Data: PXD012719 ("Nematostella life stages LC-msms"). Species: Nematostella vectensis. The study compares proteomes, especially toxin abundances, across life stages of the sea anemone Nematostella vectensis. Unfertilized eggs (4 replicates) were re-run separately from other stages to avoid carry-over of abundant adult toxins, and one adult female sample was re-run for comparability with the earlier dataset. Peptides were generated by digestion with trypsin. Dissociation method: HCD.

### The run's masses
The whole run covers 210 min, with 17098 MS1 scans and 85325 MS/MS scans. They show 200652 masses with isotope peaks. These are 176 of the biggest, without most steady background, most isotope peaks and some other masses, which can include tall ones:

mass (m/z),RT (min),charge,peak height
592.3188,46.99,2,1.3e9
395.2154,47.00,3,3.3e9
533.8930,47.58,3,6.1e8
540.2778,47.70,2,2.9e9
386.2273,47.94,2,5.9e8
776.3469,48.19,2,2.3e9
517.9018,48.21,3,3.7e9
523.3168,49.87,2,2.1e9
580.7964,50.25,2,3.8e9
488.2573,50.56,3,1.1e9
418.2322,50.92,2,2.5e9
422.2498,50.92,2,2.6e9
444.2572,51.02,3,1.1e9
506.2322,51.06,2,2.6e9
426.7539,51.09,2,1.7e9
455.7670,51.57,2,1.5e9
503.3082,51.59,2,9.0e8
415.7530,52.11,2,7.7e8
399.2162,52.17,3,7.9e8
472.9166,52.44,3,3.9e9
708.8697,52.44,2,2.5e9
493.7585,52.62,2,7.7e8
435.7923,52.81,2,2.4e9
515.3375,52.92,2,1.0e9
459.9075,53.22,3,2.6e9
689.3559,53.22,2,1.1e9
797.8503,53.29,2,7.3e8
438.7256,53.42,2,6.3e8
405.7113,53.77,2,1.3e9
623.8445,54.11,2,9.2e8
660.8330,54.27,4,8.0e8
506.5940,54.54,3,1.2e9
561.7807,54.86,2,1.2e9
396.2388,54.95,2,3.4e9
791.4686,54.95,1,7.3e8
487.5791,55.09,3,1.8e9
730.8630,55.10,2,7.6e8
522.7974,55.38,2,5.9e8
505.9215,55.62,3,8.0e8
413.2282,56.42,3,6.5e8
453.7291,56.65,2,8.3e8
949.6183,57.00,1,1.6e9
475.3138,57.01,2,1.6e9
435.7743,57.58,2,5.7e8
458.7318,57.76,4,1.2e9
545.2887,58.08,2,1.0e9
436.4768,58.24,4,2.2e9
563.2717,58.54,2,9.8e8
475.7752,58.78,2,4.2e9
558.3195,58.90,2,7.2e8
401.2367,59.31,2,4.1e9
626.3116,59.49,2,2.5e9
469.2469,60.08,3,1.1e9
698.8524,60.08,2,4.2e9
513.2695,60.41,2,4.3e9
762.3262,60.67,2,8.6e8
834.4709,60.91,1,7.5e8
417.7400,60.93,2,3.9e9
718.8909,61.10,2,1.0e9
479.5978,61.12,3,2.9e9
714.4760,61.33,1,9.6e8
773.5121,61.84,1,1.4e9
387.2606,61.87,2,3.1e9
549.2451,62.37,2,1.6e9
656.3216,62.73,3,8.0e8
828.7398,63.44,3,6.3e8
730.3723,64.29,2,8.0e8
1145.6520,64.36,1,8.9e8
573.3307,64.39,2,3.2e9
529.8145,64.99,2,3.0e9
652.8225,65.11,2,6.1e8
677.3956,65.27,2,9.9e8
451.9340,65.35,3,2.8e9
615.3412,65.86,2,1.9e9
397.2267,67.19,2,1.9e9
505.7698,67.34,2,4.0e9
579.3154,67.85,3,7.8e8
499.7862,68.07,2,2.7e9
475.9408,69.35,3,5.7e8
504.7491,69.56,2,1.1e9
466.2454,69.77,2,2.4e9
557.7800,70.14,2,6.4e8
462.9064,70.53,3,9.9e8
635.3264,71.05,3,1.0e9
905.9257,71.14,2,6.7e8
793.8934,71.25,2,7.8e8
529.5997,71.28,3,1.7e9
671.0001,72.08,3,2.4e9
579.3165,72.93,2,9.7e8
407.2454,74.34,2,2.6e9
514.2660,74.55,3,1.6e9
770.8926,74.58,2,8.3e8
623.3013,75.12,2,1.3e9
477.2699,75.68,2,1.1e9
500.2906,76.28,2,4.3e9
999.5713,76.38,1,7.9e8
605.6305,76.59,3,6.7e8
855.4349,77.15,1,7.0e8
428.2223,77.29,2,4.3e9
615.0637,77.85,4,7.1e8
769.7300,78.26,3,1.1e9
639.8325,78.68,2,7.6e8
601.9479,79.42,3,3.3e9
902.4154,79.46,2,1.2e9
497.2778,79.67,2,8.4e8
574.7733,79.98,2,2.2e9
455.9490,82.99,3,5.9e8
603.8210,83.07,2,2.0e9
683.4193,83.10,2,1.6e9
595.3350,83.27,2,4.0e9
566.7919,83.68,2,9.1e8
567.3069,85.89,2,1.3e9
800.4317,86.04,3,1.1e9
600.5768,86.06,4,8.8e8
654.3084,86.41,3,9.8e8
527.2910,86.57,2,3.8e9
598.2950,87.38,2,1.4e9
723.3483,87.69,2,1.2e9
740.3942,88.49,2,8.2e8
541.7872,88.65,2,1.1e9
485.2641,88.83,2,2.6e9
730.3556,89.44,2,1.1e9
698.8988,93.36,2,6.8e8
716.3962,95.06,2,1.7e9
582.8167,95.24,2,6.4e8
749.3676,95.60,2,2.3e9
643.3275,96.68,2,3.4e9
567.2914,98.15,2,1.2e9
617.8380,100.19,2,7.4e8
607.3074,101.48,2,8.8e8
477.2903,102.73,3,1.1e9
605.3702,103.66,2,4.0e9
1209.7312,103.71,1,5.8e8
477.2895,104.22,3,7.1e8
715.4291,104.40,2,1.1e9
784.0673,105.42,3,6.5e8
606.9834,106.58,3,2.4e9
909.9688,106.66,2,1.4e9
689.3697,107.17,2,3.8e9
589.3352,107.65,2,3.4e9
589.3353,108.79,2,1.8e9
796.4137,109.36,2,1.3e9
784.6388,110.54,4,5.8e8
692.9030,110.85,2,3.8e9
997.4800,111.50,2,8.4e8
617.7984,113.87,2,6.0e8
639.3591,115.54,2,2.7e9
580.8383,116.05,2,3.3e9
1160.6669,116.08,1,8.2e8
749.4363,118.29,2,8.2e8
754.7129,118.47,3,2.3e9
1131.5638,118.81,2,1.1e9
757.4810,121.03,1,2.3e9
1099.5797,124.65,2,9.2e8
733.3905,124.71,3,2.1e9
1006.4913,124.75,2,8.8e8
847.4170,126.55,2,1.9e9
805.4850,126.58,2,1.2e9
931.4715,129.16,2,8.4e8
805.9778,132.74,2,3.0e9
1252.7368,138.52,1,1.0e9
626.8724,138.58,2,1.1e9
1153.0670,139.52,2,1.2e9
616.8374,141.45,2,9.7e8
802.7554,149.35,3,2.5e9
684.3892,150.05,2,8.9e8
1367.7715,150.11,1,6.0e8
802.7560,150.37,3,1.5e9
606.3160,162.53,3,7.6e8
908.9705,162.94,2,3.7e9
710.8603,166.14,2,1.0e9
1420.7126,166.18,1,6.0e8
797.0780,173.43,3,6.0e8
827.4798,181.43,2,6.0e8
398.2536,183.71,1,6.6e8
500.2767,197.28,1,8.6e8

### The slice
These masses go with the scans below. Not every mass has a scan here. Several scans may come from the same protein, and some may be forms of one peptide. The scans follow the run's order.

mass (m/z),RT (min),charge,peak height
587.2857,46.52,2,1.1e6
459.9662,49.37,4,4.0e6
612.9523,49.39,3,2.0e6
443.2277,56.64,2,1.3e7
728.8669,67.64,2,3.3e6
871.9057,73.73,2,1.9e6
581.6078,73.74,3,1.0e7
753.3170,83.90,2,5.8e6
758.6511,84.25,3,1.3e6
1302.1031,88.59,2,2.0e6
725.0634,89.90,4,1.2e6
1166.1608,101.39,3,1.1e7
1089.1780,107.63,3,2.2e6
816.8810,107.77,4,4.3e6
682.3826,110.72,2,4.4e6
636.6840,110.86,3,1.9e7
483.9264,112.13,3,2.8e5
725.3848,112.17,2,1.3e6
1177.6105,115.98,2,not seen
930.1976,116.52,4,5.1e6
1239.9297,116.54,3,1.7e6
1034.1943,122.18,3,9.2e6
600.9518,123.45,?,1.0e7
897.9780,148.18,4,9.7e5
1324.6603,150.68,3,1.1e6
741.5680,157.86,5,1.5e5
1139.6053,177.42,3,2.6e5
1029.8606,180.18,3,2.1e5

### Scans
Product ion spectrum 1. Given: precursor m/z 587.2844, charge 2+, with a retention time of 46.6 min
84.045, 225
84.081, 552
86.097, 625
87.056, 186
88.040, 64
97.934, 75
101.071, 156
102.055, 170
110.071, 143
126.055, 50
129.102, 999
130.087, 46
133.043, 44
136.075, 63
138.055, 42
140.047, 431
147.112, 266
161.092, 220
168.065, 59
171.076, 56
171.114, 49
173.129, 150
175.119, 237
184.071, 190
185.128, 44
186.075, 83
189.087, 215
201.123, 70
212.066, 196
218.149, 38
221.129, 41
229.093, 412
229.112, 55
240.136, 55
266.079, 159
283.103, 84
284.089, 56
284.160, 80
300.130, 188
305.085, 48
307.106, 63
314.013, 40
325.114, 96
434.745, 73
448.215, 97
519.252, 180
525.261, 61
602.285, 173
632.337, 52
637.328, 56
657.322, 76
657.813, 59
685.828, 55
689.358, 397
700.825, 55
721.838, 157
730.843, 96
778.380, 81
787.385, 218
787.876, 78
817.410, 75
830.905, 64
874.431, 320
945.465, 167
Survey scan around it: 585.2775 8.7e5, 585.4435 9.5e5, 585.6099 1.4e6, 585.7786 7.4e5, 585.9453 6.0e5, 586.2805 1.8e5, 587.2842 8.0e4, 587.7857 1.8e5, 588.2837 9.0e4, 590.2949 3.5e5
Top candidate: NNAGQGLAGTDR (99%)
Annotation:
84.045 Imm-Q-NH3
86.097 Imm-L/I
87.056 a1
88.040 Imm-D
101.071 Imm-Q
175.119 y1
212.066 b2-NH3
229.093 b2
283.103 b3-NH3
300.130 b3
448.215 y4
519.252 y5
632.337 y6
689.358 y7
817.410 y8
874.431 y9
945.465 y10

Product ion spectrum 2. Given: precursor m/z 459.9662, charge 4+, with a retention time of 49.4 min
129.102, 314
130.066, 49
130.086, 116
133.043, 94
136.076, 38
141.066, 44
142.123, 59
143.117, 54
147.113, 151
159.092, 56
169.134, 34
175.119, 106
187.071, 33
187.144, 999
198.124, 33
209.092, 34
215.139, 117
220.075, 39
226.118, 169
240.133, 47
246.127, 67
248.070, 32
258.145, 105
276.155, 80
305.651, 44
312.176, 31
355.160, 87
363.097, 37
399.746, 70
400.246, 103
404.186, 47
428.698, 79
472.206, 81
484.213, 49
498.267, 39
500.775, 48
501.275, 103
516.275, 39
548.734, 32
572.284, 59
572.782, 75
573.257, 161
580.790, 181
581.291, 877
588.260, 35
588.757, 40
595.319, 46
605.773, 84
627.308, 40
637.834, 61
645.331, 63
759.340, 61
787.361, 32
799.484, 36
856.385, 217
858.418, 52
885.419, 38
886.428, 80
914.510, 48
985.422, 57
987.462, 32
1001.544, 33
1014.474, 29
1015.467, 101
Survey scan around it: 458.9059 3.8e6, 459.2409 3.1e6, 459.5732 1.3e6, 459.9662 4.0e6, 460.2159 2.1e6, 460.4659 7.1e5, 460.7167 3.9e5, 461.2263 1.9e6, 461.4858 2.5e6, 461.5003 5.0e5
Top candidate: ADKPSQPQEPWTC[Carbamidomethyl]HR (99%)
Annotation:
133.043 Imm-C(cam)
159.092 Imm-W
175.119 y1
187.071 b2
312.176 y2
404.186 y9+++
428.698 y6++
472.206 y3
484.213 y7-H2O++
548.734 y8-NH3++
573.257 y4
605.773 y9++
627.308 b6
759.340 y5
856.385 y6
985.422 y7

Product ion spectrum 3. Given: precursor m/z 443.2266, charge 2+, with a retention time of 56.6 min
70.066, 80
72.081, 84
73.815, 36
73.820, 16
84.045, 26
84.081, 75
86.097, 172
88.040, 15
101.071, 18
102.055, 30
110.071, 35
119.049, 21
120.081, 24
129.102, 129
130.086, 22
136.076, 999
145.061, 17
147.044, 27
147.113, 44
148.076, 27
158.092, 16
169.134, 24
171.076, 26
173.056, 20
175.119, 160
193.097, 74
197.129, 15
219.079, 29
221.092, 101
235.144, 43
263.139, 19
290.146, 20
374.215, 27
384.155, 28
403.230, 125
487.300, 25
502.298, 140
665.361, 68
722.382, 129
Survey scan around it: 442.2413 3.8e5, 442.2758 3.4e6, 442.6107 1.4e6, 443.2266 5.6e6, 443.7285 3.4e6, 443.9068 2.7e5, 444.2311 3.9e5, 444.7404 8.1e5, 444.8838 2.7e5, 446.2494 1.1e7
Top candidate: YGVEVYR (35%); else anything else (65%)
Annotation:
72.081 Imm-V
84.045 Imm-E-H2O
102.055 Imm-E
136.076 Imm-Y
158.092 y1-NH3
175.119 y1
193.097 a2
221.092 b2
235.144 internal VY-CO
263.139 internal VY
665.361 y5
722.382 y6

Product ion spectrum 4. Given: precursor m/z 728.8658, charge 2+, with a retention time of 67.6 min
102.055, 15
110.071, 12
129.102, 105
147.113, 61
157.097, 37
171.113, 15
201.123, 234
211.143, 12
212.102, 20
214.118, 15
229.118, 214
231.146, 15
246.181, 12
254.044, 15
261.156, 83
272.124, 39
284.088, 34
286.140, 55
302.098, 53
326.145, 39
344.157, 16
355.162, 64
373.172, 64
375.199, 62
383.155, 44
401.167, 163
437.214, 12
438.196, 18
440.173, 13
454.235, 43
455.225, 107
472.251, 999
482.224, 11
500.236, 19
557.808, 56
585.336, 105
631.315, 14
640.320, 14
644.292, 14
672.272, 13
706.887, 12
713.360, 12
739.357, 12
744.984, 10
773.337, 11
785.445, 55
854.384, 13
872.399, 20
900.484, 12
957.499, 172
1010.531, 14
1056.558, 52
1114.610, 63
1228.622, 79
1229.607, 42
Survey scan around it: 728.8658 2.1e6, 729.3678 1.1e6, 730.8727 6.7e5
Top candidate: VEGDVGDSIIPNNK (99%)
Annotation:
102.055 Imm-E
129.102 y1-H2O
147.113 y1
157.097 internal VG
201.123 a2
211.143 internal IP
212.102 internal PN
229.118 b2
261.156 y2
272.124 internal GDV
284.088 internal EGD-H2O
286.140 b3
302.098 internal EGD
326.145 internal PNN
373.172 a4
375.199 y3
383.155 b4-H2O
401.167 b4
455.225 y4-NH3
472.251 y4
482.224 b5-H2O
500.236 b5
585.336 y5
785.445 y7
854.384 b9-H2O
872.399 b9
900.484 y8
957.499 y9
1056.558 y10
1228.622 y12

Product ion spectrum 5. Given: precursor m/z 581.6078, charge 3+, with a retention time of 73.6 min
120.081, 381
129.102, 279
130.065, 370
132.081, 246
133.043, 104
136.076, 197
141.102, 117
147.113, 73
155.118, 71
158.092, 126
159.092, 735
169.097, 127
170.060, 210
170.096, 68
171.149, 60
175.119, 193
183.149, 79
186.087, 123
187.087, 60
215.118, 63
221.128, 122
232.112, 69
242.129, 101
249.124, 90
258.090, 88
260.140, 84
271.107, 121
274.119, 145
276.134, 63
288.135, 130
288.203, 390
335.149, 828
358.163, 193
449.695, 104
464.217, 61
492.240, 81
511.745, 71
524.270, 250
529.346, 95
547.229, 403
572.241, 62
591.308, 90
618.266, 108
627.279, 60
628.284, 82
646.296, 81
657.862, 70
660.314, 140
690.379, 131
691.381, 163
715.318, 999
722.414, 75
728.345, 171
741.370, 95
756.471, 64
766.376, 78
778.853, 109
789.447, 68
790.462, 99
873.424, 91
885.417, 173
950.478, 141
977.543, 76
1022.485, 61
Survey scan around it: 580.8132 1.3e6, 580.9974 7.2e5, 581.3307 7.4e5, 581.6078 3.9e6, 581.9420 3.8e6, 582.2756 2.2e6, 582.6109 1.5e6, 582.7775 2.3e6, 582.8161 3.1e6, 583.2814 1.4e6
Top candidate: WTFQASHGLPAPDC[Carbamidomethyl]R (99%)
Annotation:
120.081 Imm-F
133.043 Imm-C(cam)
141.102 internal PA-CO
158.092 y1-NH3
159.092 Imm-W
169.097 internal PA
175.119 y1
221.128 internal TF-CO
249.124 internal TF
260.140 a2
274.119 y4++
276.134 internal FQ
288.135 b2
335.149 y2
358.163 y6++
449.695 b8-NH3++
511.745 y9++
547.229 y4
618.266 y5
646.296 y12-NH3++
715.318 y6
728.345 y13++
885.417 y8
1022.485 y9

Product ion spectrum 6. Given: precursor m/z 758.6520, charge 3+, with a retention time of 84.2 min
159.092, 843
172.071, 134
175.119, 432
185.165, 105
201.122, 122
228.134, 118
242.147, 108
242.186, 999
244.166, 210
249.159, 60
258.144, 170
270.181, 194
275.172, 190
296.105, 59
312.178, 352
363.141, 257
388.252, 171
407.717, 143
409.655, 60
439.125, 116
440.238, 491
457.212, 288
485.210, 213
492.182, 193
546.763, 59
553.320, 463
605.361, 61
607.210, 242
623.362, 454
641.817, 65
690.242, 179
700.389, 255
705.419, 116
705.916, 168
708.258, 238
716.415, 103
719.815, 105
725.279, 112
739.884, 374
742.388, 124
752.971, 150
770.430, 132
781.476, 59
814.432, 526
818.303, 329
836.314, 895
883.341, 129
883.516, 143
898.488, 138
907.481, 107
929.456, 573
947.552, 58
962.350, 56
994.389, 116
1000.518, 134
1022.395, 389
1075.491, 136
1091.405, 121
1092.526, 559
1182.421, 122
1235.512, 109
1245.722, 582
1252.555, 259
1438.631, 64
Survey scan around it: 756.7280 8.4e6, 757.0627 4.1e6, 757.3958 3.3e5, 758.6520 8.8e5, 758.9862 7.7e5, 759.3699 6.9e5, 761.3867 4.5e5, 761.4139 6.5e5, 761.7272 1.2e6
Top candidate: [Gln->pyro-Glu]-QNHEDTQWC[Carbamidomethyl]YDNFIQHR (99%)
Annotation:
159.092 Imm-W
175.119 y1
242.147 internal IQ
312.178 y2
363.141 b3
407.717 y6++
409.655 b7-H2O++
439.125 internal C[Carbamidomethyl]YD
440.238 y3
492.182 b4
546.763 y8++
553.320 y4
607.210 b5
690.242 b6-H2O
700.389 y5
708.258 b6
719.815 y10++
752.971 precursor-NH3+++
814.432 y6
818.303 b7-H2O
836.314 b7
929.456 y7
1022.395 b8
1075.491 y8-NH3
1092.526 y8
1182.421 b9
1235.512 y9-NH3
1252.555 y9
1438.631 y10

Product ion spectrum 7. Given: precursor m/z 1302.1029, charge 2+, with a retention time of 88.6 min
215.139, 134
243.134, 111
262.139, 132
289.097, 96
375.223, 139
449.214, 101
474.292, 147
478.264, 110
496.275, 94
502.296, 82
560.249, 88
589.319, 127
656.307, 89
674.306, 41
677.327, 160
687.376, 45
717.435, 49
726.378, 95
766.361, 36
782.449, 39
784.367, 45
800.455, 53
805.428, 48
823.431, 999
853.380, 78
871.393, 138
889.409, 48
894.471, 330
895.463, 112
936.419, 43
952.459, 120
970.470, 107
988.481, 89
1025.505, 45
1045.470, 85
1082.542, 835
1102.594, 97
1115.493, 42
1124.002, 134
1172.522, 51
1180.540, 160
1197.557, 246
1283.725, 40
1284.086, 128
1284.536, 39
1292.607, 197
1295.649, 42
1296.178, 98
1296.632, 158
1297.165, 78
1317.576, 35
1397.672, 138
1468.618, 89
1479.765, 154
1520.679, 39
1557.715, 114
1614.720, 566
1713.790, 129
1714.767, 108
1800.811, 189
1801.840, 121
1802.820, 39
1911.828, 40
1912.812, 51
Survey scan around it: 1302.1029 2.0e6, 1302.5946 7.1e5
Top candidate: none found

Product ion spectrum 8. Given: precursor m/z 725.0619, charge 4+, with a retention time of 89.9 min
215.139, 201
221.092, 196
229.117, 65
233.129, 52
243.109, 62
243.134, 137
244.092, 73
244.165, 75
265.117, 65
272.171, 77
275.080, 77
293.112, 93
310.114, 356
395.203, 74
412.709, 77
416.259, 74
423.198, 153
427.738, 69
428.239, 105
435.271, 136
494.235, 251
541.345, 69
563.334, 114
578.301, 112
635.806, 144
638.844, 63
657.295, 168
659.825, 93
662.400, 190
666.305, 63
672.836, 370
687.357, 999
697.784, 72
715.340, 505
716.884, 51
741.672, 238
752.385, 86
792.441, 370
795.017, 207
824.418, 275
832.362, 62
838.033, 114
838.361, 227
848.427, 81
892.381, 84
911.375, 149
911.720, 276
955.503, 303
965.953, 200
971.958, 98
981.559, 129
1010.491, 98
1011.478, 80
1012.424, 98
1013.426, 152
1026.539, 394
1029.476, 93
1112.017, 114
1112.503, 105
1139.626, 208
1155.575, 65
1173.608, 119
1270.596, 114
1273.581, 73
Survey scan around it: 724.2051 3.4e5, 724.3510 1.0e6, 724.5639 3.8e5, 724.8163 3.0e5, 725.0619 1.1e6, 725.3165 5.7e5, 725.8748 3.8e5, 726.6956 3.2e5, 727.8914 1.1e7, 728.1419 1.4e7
Top candidate: YGYEC[Carbamidomethyl]PEERDYYPYWHPTQWR isolated at M+2 (99%)
Annotation:
221.092 b2
412.709 y6++
635.806 y9++
666.305 y14+++
687.357 y5
741.672 y16+++
795.017 y17+++
824.418 y6
838.033 y18+++
838.361 y18+++ iso1
892.381 y19+++
911.375 y20+++
1010.491 y7
1112.017 y16++
1270.596 y9

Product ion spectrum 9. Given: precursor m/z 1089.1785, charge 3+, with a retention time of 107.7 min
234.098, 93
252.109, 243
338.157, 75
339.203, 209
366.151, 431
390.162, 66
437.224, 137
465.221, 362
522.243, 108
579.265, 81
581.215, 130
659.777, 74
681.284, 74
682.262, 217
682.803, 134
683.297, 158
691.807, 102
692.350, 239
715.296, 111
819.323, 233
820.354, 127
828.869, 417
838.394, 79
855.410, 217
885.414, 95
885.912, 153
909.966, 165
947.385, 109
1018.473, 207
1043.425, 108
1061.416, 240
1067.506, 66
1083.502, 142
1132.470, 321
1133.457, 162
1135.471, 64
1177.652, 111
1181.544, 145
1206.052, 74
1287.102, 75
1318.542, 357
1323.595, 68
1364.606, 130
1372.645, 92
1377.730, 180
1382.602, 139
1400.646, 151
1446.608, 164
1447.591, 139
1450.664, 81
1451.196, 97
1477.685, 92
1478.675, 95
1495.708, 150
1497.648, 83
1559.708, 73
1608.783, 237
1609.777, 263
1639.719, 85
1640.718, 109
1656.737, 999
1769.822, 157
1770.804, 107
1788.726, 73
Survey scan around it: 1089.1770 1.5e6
Top candidate: GGHNVGGLYYYGGSILPIQWANQHTC[Carbamidomethyl]MDR isolated at M+1 (99%)
Annotation:
234.098 b3-H2O
252.109 b3
338.157 a4
339.203 internal PIQ
366.151 b4
437.224 a5
465.221 b5
522.243 b6
579.265 b7
581.215 y4
659.777 y10++
682.262 y5
682.803 b14-H2O++
683.297 b14-NH3++
691.807 b14++
692.350 b8
715.296 y11-NH3++
819.323 y6
820.354 y13-NH3++
828.869 y13++
838.394 b9-NH3
855.410 b9
885.414 y14++
885.912 y14++ iso1
909.966 b18++
947.385 y7
1018.473 b10
1043.425 y8-H2O
1061.416 y8
1132.470 y9
1181.544 b11
1287.102 y21++
1318.542 y10
1364.606 b14-H2O
1382.602 b14
1400.646 y24++
1446.608 y11
1477.685 b15-H2O
1478.675 b15-NH3
1495.708 b15
1559.708 y12
1608.783 b16
1609.777 b16 iso1
1639.719 y13-NH3
1640.718 y13-NH3 iso1
1656.737 y13
1769.822 y14

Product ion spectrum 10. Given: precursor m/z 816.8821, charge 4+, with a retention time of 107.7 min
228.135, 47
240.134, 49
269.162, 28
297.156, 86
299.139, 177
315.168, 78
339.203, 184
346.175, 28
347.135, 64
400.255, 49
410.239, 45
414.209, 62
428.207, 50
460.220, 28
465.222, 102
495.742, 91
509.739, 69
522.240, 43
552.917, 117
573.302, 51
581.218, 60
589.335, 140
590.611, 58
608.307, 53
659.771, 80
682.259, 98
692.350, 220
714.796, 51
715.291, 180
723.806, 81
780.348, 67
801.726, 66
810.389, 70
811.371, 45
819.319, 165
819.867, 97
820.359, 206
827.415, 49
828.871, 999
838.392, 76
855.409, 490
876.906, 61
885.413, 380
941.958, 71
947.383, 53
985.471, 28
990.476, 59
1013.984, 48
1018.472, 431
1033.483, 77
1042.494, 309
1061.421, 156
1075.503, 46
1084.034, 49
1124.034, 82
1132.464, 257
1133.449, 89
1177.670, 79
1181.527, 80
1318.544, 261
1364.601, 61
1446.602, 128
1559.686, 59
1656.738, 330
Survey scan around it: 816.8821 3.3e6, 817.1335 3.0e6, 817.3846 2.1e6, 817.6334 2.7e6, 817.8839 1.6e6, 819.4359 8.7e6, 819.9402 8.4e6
Top candidate: GGHNVGGLYYYGGSILPIQWANQHTC[Carbamidomethyl]MDR (99%)
Annotation:
228.135 internal GGL
315.168 internal GGSI
339.203 internal PIQ
428.207 b9++
465.222 b5
509.739 b10++
522.240 b6
552.917 y13+++
581.218 y4
590.611 y14+++
659.771 y10++
682.259 y5
692.350 b8
714.796 y11-H2O++
715.291 y11-NH3++
723.806 y11++
780.348 y12++
819.319 y6
819.867 y13-H2O++
820.359 y13-NH3++
827.415 a9
828.871 y13++
838.392 b9-NH3
855.409 b9
876.906 y14-NH3++
885.413 y14++
941.958 y15++
947.383 y7
985.471 y16++
990.476 a10
1013.984 y17++
1018.472 b10
1033.483 y18-H2O++
1042.494 y18++
1061.421 y8
1124.034 y19++
1132.464 y9
1181.527 b11
1318.544 y10
1364.601 b14-H2O
1446.602 y11
1559.686 y12
1656.738 y13

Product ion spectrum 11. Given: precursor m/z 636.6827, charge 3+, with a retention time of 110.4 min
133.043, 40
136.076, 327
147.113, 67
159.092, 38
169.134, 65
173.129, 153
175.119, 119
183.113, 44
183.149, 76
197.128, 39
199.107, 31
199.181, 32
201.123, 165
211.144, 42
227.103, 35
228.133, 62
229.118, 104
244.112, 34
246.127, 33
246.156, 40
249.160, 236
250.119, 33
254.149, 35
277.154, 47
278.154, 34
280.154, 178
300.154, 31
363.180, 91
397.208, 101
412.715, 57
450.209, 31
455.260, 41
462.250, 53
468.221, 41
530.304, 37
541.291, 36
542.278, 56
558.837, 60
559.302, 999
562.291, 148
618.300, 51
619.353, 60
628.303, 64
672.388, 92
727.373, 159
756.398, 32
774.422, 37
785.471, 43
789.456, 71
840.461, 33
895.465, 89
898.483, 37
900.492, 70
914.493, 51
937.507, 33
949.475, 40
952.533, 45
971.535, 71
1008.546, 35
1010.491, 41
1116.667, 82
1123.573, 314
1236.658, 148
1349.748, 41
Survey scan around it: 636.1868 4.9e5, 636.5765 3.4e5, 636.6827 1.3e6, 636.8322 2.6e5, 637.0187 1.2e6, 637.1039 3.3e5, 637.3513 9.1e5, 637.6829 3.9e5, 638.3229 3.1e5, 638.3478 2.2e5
Top candidate: IDENRVPIADLIPVGMR (75%); else anything else (25%)
Annotation:
169.134 internal VP-CO
175.119 y1
183.149 internal PI-CO
197.128 internal VP
201.123 a2
211.144 internal PI
229.118 b2
254.149 internal PVG
280.154 y5++
300.154 internal IAD
363.180 y3
397.208 internal PIAD
412.715 b7++
462.250 y4
542.278 y5-NH3
559.302 y5
562.291 b10++
628.303 b5
672.388 y6
727.373 b6
785.471 y7
840.461 y15++
900.492 y8
937.507 b8
971.535 y9
1008.546 b9
1123.573 b10
1236.658 b11
1349.748 b12

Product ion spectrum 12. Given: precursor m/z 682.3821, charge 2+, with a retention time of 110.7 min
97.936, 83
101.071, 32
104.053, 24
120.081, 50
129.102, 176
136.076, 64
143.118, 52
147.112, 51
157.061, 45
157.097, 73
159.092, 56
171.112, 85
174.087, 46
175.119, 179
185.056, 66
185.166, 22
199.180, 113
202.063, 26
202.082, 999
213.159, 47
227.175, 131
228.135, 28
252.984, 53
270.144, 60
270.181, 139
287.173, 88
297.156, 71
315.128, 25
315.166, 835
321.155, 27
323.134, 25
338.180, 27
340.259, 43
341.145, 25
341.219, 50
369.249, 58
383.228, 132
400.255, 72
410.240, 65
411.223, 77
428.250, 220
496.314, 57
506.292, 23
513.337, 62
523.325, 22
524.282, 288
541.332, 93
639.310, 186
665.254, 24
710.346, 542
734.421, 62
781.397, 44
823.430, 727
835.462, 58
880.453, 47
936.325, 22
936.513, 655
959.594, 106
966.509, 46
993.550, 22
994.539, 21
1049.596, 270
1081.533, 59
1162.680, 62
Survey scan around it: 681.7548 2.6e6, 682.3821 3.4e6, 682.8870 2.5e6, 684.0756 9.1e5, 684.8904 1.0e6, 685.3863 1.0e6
Top candidate: SNLLLLADSVYR (99%)
Annotation:
136.076 Imm-Y
174.087 a2
175.119 y1
185.056 b2-NH3
199.180 internal LL-CO
202.082 b2
227.175 internal LL
228.135 internal NL
287.173 a3
297.156 b3-H2O
315.166 b3
321.155 y2-NH3
338.180 y2
340.259 internal LLL
341.219 internal NLL
400.255 a4
410.240 b4-H2O
411.223 b4-NH3
428.250 b4
513.337 a5
523.325 b5-H2O
524.282 y4
541.332 b5
639.310 y5
710.346 y6
823.430 y7
936.513 y8
1049.596 y9
1162.680 y10

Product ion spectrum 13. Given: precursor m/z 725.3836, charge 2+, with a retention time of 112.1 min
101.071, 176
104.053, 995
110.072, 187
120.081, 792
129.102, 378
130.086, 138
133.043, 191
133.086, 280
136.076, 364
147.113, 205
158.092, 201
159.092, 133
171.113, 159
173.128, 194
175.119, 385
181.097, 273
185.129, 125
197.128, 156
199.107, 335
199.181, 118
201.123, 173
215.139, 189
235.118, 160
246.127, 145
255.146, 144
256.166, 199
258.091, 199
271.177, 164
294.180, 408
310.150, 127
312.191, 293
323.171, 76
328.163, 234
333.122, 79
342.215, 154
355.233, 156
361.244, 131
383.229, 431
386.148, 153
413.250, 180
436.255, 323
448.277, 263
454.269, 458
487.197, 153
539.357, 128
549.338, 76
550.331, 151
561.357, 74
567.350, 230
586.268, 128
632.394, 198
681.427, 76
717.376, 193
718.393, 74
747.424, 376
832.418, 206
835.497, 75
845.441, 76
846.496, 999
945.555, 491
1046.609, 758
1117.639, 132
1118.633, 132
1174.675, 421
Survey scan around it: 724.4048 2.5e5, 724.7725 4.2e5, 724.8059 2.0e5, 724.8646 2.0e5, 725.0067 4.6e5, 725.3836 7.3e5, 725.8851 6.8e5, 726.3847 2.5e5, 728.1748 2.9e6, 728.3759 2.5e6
Top candidate: GSMGATVVDALSTLK (99%)
Annotation:
104.053 Imm-M
129.102 y1-H2O
130.086 y1-NH3
147.113 y1
258.091 b3-H2O
333.122 b4
361.244 y3
386.148 b5-H2O
448.277 y4
487.197 b6-H2O
550.331 y11-H2O++
561.357 y5
586.268 b7-H2O
632.394 y6
747.424 y7
846.496 y8
945.555 y9
1046.609 y10
1117.639 y11
1118.633 y11 iso1
1174.675 y12

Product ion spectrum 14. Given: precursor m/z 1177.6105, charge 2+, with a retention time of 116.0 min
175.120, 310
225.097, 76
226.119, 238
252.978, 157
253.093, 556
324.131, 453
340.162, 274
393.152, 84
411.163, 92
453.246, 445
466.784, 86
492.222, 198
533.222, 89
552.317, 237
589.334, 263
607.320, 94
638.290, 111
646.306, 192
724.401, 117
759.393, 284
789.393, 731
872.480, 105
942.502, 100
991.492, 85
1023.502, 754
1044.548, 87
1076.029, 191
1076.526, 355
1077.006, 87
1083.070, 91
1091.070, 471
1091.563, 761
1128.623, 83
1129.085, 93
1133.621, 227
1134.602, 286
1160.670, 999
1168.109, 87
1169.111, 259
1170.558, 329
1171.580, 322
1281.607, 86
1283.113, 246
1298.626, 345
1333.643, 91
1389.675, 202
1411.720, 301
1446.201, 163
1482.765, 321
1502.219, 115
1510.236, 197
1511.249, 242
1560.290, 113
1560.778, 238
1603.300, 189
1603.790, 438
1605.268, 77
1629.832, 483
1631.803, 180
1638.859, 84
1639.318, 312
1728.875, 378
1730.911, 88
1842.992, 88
Top candidate: ATPQNIVFAIQFPHPGLEMSR isolated at M+1 (99%)
Annotation:
175.120 y1
340.162 internal PQN
453.246 internal PQNI
552.317 internal PQNIV
607.320 b6-H2O
724.401 b7
789.393 y7
942.502 b9
1023.502 y9
1091.070 y19++
1091.563 y19++ iso1
1168.109 precursor-H2O++
1170.558 y10
1281.607 y11-NH3
1298.626 y11
1411.720 y12
1482.765 y13
1629.832 y14
1728.875 y15

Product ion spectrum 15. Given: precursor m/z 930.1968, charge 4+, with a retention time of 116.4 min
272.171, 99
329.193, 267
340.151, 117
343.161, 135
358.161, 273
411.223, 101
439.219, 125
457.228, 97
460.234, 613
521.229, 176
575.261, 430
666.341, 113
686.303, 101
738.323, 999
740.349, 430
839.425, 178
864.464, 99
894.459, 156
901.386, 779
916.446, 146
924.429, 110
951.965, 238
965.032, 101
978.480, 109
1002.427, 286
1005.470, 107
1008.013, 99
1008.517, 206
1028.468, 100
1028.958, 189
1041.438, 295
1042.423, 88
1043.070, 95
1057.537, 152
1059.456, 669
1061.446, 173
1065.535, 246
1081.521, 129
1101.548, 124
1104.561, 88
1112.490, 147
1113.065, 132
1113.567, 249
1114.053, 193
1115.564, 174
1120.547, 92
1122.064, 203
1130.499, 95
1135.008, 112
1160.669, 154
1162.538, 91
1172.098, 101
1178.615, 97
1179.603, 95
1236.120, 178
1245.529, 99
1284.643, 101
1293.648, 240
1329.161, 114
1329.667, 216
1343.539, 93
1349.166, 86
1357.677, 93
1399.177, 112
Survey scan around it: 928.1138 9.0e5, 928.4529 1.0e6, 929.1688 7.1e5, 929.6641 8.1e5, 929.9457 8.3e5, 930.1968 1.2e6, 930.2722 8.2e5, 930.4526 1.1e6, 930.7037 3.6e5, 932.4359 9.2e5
Top candidate: EDLVNLALNRPNQLHGELSELDDAGTYYDMGPR isolated at M+2 (99%)
Annotation:
272.171 y2
329.193 y3
340.151 b3-H2O
358.161 b3
439.219 b4-H2O
457.228 b4
460.234 y4
521.229 y9-H2O++
575.261 y5
666.341 b6-H2O
738.323 y6
864.464 b15++
901.386 y7
1002.427 y8
1041.438 y9-H2O
1042.423 y9-NH3
1059.456 y9
1112.490 y10-H2O
1113.065 b20-H2O++
1113.567 b20-NH3++
1122.064 b20++
1130.499 y10
1178.615 b21++
1236.120 b22++
1245.529 y11
1284.643 b23-H2O++
1293.648 b23++
1329.161 b24++
1329.667 b24++ iso1
1349.166 b25-NH3++
1357.677 b25++
1399.177 b26-H2O++

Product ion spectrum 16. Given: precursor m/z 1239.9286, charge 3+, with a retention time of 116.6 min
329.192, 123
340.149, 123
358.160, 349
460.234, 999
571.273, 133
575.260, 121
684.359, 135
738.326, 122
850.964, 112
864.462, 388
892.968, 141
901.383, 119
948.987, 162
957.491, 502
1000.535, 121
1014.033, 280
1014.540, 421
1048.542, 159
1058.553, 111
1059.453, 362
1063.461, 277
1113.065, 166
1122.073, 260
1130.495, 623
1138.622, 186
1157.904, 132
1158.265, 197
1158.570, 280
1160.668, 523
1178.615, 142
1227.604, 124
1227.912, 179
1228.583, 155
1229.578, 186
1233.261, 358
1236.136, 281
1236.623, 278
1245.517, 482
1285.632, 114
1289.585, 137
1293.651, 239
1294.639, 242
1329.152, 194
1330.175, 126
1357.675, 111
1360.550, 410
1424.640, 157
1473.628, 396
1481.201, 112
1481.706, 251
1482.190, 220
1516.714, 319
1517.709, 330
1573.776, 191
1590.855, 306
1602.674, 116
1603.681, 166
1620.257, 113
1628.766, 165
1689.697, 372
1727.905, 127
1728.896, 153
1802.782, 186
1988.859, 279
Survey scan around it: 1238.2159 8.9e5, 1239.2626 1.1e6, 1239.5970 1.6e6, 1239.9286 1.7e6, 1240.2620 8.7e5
Top candidate: EDLVNLALNRPNQLHGELSELDDAGTYYDMGPR isolated at M+2 (99%)
Annotation:
329.192 y3
340.149 b3-H2O
358.160 b3
460.234 y4
571.273 b5
575.260 y5
684.359 b6
738.326 y6
864.462 b15++
892.968 b16++
901.383 y7
948.987 b17-NH3++
957.491 b17++
1014.033 b18++
1014.540 b18++ iso1
1048.542 b19-H2O++
1059.453 y9
1063.461 y19++
1113.065 b20-H2O++
1122.073 b20++
1130.495 y10
1138.622 b10
1157.904 y31+++
1178.615 b21++
1227.604 b22-NH3++
1233.261 precursor-H2O+++
1236.136 b22++
1245.517 y11
1289.585 y23++
1293.651 b23++
1329.152 b24++
1357.675 b25++
1360.550 y12
1424.640 y25++
1473.628 y13
1481.201 y26++
1481.706 y26++ iso1
1516.714 y27++
1590.855 b14
1602.674 y14
1603.681 y14 iso1
1620.257 b29-NH3++
1628.766 b29++
1689.697 y15
1727.905 b15
1728.896 b15 iso1
1802.782 y16
1988.859 y18

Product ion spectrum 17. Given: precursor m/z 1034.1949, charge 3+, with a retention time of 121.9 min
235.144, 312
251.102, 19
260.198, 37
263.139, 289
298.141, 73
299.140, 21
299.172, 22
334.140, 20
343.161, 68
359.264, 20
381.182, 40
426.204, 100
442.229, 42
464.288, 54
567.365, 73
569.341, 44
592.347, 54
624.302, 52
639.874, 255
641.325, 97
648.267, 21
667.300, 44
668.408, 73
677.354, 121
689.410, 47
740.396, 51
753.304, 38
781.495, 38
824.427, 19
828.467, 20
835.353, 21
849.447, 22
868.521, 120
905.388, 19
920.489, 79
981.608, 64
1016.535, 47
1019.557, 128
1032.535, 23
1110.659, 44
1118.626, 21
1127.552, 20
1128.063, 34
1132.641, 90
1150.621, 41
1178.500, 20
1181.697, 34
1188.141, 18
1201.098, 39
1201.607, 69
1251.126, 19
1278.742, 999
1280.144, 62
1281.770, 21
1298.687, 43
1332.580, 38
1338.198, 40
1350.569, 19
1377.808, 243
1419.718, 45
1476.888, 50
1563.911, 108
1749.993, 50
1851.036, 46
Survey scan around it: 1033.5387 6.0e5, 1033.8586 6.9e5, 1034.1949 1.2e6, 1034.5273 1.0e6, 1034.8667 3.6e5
Top candidate: VYYSTADTNYATWSVVPAEISITHAVIK isolated at M+1 (99%)
Annotation:
235.144 a2
251.102 internal YS
260.198 y2
263.139 b2
298.141 internal PAE
359.264 y3
426.204 b3
567.365 y5
639.874 y12++
668.408 y6
689.410 y13++
781.495 y7
868.521 y8
981.608 y9
1110.659 y10
1150.621 y21++
1178.500 b10
1181.697 y11
1278.742 y12
1332.580 b12-H2O
1377.808 y13
1476.888 y14
1563.911 y15
1749.993 y16
1851.036 y17

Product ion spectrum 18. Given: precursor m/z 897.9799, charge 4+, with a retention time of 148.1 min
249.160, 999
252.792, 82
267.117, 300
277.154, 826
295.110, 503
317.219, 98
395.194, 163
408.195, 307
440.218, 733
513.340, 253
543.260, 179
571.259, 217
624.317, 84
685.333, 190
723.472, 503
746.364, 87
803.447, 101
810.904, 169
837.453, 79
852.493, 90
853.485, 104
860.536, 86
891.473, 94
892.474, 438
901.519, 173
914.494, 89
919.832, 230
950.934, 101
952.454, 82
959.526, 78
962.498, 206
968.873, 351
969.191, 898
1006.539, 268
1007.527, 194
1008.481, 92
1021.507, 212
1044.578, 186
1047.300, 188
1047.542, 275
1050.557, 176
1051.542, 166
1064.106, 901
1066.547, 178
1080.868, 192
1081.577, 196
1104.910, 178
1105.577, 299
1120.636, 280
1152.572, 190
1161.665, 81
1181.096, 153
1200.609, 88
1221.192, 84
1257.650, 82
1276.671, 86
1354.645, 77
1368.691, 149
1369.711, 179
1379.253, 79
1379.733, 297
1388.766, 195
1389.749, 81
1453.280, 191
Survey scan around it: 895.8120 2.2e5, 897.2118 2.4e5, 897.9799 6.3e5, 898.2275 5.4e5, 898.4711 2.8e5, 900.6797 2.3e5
Top candidate: YLYMIFSDDSLLPLDKWVINTEAHPLPVIGK isolated at M+1 (98%)
Annotation:
249.160 a2
267.117 internal YM-CO
277.154 b2
295.110 internal YM
317.219 y3
408.195 internal LYM
440.218 b3
513.340 y5
543.260 a4
571.259 b4
723.472 y7
860.536 y8
901.519 y16++
919.832 y25+++
1006.539 y27+++
1064.106 y19++
1120.636 y20++
1161.665 y11
1379.253 y25++

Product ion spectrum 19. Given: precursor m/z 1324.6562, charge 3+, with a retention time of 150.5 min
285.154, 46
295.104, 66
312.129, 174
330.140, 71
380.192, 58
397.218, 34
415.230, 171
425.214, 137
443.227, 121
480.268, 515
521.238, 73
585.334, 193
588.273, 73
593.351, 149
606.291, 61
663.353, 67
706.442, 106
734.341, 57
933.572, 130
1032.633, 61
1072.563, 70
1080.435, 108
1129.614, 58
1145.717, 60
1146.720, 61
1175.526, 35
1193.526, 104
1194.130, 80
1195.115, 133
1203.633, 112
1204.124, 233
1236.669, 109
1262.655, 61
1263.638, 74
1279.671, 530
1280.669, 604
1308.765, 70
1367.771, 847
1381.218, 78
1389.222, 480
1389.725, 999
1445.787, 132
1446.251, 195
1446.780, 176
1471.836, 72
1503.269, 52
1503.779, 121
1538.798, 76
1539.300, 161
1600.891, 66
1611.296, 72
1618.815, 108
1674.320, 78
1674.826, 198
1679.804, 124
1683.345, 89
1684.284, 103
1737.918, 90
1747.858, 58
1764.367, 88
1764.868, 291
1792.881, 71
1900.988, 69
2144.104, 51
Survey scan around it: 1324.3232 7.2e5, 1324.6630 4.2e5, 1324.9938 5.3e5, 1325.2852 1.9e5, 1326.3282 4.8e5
Top candidate: SAGGGIYQC[Carbamidomethyl]ADIPFFEIGSVYHEYYLVNLLLPAHR isolated at M+2 (99%)
Annotation:
285.154 internal GGGI
312.129 b5-H2O
330.140 b5
415.230 a6
425.214 b6-H2O
443.227 b6
480.268 y4
521.238 internal PFFE
588.273 b7-H2O
593.351 y5
606.291 b7
706.442 y6
734.341 b8
933.572 y8
1032.633 y9
1072.563 y18++
1080.435 b11
1145.717 y10
1146.720 y10 iso1
1175.526 b12-H2O
1193.526 b12
1308.765 y11
1389.222 y23++
1389.725 y23++ iso1
1445.787 y24++
1471.836 y12
1503.269 y25++
1503.779 y25++ iso1
1538.798 y26++
1539.300 y26++ iso1
1600.891 y13
1618.815 y27++
1674.320 y28-NH3++
1674.826 y28-NH3++ iso1
1737.918 y14
1764.367 y29++
1764.868 y29++ iso1
1900.988 y15
2144.104 y18

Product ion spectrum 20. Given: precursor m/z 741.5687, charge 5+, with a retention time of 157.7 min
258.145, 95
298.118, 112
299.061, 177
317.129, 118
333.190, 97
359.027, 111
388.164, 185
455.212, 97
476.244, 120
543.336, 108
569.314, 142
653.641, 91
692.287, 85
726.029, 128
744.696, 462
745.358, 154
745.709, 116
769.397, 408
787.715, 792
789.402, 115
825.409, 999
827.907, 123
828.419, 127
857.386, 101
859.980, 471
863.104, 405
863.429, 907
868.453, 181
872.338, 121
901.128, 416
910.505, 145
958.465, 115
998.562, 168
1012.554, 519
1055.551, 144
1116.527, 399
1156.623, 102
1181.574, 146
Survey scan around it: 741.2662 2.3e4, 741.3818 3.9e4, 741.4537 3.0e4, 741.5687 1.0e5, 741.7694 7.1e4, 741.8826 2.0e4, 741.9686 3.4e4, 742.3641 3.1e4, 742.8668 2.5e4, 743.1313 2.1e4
Top candidate: EWTDQETLLLLEGMELFKDDWNKVAEHVGTR isolated at M+1 (75%); else EWTDQETLLLLEGMELFKDDWN[Deamidated]KVAEHVGTR (10%)
The 1 Da shift has two readings: isotope or deamidation.
Annotation, taking the likeliest candidate:
258.145 internal VGT
298.118 b2-H2O
333.190 y3
569.314 y5
744.696 y19+++
769.397 y7
787.715 y20+++
825.409 y21+++
827.907 y14++
863.104 y22+++
868.453 y8
872.338 b7-H2O
1116.527 b9

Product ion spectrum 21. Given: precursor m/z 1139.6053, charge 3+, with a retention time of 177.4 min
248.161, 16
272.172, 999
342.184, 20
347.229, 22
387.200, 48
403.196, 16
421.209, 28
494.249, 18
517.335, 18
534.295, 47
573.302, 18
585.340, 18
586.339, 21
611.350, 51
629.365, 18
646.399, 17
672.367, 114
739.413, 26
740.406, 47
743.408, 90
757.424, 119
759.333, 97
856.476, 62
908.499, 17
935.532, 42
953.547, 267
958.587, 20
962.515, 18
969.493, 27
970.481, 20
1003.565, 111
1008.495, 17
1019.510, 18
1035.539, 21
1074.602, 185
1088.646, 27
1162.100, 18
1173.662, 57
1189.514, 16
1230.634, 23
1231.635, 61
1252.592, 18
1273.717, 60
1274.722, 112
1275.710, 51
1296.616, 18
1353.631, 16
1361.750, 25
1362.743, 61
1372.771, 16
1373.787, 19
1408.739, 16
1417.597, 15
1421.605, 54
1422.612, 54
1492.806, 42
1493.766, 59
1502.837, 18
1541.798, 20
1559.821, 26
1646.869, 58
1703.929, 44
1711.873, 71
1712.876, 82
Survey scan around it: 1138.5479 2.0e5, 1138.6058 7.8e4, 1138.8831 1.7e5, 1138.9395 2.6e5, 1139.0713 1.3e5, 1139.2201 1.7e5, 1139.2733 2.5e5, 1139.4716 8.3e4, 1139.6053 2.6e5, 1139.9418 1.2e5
Top candidate: LGPLTFQPVPFSQQGNPIMSTVAFLASVVDPR isolated at M+3 (40%); else LGPLTFQPVPFSQQ[Deamidated]GNPIMSTVAFLASVVDPR isolated at M+2 (20%); else LGPLTFQPVPFSQ[Deamidated]QGNPIMSTVAFLASVVDPR isolated at M+2 (20%); else LGPLTFQPVPFSQQGN[Deamidated]PIMSTVAFLASVVDPR isolated at M+2 (15%)
The 1 Da shift has two readings: isotope or deamidation.
Annotation, taking the likeliest candidate:
272.172 y2
342.184 internal PIM
387.200 y3
585.340 y5
586.339 y5 iso1
611.350 b6-H2O
629.365 b6
672.367 y6
739.413 b7-H2O
740.406 b7-NH3
743.408 y7
757.424 b7
856.476 y8
935.532 b9-H2O
953.547 b9
1003.565 y9
1074.602 y10
1173.662 y11
1274.722 y12
1361.750 y13
1362.743 y13 iso1
1492.806 y14
1711.873 b16
1712.876 b16 iso1

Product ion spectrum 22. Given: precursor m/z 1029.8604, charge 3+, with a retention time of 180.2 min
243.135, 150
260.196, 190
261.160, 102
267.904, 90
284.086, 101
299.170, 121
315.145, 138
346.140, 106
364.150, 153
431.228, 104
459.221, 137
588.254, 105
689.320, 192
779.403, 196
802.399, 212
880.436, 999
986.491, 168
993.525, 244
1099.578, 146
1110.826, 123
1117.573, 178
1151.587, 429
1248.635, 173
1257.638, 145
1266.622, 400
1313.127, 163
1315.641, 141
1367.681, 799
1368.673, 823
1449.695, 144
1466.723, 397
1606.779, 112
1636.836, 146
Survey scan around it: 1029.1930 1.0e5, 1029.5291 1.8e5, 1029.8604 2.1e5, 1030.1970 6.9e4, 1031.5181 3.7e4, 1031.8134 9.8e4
Top candidate: ESFLETLTTLWQGLVTDGTITQDEFLK isolated at M+2 (90%)
Annotation:
243.135 internal LE
260.196 y2
261.160 internal FL
299.170 internal QGL
315.145 internal WQ
346.140 b3-H2O
364.150 b3
459.221 b4-H2O
689.320 b6-H2O
779.403 y6
802.399 b7-H2O
880.436 y7
993.525 y8
1117.573 b10-H2O
1151.587 y10
1266.622 y11
1367.681 y12
1368.673 y12 iso1
1449.695 y13-NH3
1466.723 y13
1636.836 y15

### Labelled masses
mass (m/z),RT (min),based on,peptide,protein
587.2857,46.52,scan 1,NNAGQGLAGTDR,Protein DD3-3 (A7RNS1)
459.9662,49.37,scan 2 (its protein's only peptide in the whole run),ADKPSQPQEPWTC[Carbamidomethyl]HR,Protein wntless (A7S129) (rests on one peptide)
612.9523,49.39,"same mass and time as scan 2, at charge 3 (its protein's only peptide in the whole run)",ADKPSQPQEPWTC[Carbamidomethyl]HR,Protein wntless (A7S129) (rests on one peptide)
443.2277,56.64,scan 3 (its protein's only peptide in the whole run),YGVEVYR (only a guess),"LicD/FKTN/FKRP nucleotidyltransferase domain-containing protein (A7RU33), if the peptide is right (rests on one peptide)"
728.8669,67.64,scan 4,VEGDVGDSIIPNNK,Protein DD3-3 (A7RNS1)
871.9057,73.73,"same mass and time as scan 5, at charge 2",WTFQASHGLPAPDC[Carbamidomethyl]R,Protein DD3-3 (A7RNS1)
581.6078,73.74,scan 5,WTFQASHGLPAPDC[Carbamidomethyl]R,Protein DD3-3 (A7RNS1)
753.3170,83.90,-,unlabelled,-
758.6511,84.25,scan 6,[Gln->pyro-Glu]-QNHEDTQWC[Carbamidomethyl]YDNFIQHR,RNA helicase (A7SUG0)
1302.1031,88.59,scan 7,unlabelled,-
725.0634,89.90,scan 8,YGYEC[Carbamidomethyl]PEERDYYPYWHPTQWR isolated at M+2,Protein DD3-3 (A7RNS1)
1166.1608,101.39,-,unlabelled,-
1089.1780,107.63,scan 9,GGHNVGGLYYYGGSILPIQWANQHTC[Carbamidomethyl]MDR isolated at M+1,Protein DD3-3 (A7RNS1)
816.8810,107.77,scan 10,GGHNVGGLYYYGGSILPIQWANQHTC[Carbamidomethyl]MDR,Protein DD3-3 (A7RNS1)
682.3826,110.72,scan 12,SNLLLLADSVYR,Protein DD3-3 (A7RNS1)
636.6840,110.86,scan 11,IDENRVPIADLIPVGMR (uncertain),-
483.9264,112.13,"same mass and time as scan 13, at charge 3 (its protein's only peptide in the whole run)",GSMGATVVDALSTLK,"alpha-1,2-Mannosidase (A7SBV5) (rests on one peptide)"
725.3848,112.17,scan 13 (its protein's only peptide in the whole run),GSMGATVVDALSTLK,"alpha-1,2-Mannosidase (A7SBV5) (rests on one peptide)"
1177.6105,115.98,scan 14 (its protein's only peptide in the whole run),ATPQNIVFAIQFPHPGLEMSR isolated at M+1,Protein wntless (A7S129) (rests on one peptide)
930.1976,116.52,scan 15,EDLVNLALNRPNQLHGELSELDDAGTYYDMGPR isolated at M+2,Protein DD3-3 (A7RNS1)
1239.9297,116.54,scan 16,EDLVNLALNRPNQLHGELSELDDAGTYYDMGPR isolated at M+2,Protein DD3-3 (A7RNS1)
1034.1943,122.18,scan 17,VYYSTADTNYATWSVVPAEISITHAVIK isolated at M+1,Protein DD3-3 (A7RNS1)
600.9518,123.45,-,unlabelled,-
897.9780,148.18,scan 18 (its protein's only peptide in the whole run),YLYMIFSDDSLLPLDKWVINTEAHPLPVIGK isolated at M+1,"alpha-1,2-Mannosidase (A7SBV5) (rests on one peptide)"
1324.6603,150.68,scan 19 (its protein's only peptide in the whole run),SAGGGIYQC[Carbamidomethyl]ADIPFFEIGSVYHEYYLVNLLLPAHR isolated at M+2,Protein wntless (A7S129) (rests on one peptide)
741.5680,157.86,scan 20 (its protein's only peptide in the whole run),EWTDQETLLLLEGMELFKDDWNKVAEHVGTR isolated at M+1 (uncertain),SWI/SNF complex subunit SMARCC2 (A7RGR1) (rests on one peptide)
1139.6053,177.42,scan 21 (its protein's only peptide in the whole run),LGPLTFQPVPFSQQGNPIMSTVAFLASVVDPR isolated at M+3 (uncertain),SWI/SNF complex subunit SMARCC2 (A7RGR1) (rests on one peptide)
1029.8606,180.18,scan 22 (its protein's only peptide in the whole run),ESFLETLTTLWQGLVTDGTITQDEFLK isolated at M+2,Uncharacterized protein (A7S2U5) (rests on one peptide)

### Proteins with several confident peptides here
- Scans 1, 4, 5, 8, 9, 10, 12, 15, 16 and 17: 8 peptides of Protein DD3-3 (NEMVEDRAFT_v1g239646, A7RNS1). These scans cover residues 53-81, 169-189, 219-232, 254-268, 452-475, 507-539 and 668-695 of its 707 residues.
- Scans 2, 14 and 19: 3 peptides of Protein wntless (NEMVEDRAFT_v1g100430, A7S129). These scans cover residues 51-65, 78-98 and 164-198 of its 502 residues.
- Scans 13 and 18: 2 peptides of alpha-1,2-Mannosidase (NEMVEDRAFT_v1g112545, A7SBV5). These scans cover residues 40-54 and 417-447 of its 456 residues.
- Scans 20 and 21: 2 peptides of SWI/SNF complex subunit SMARCC2 (NEMVEDRAFT_v1g30373, A7RGR1). These scans cover residues 609-639 and 663-694 of its 961 residues.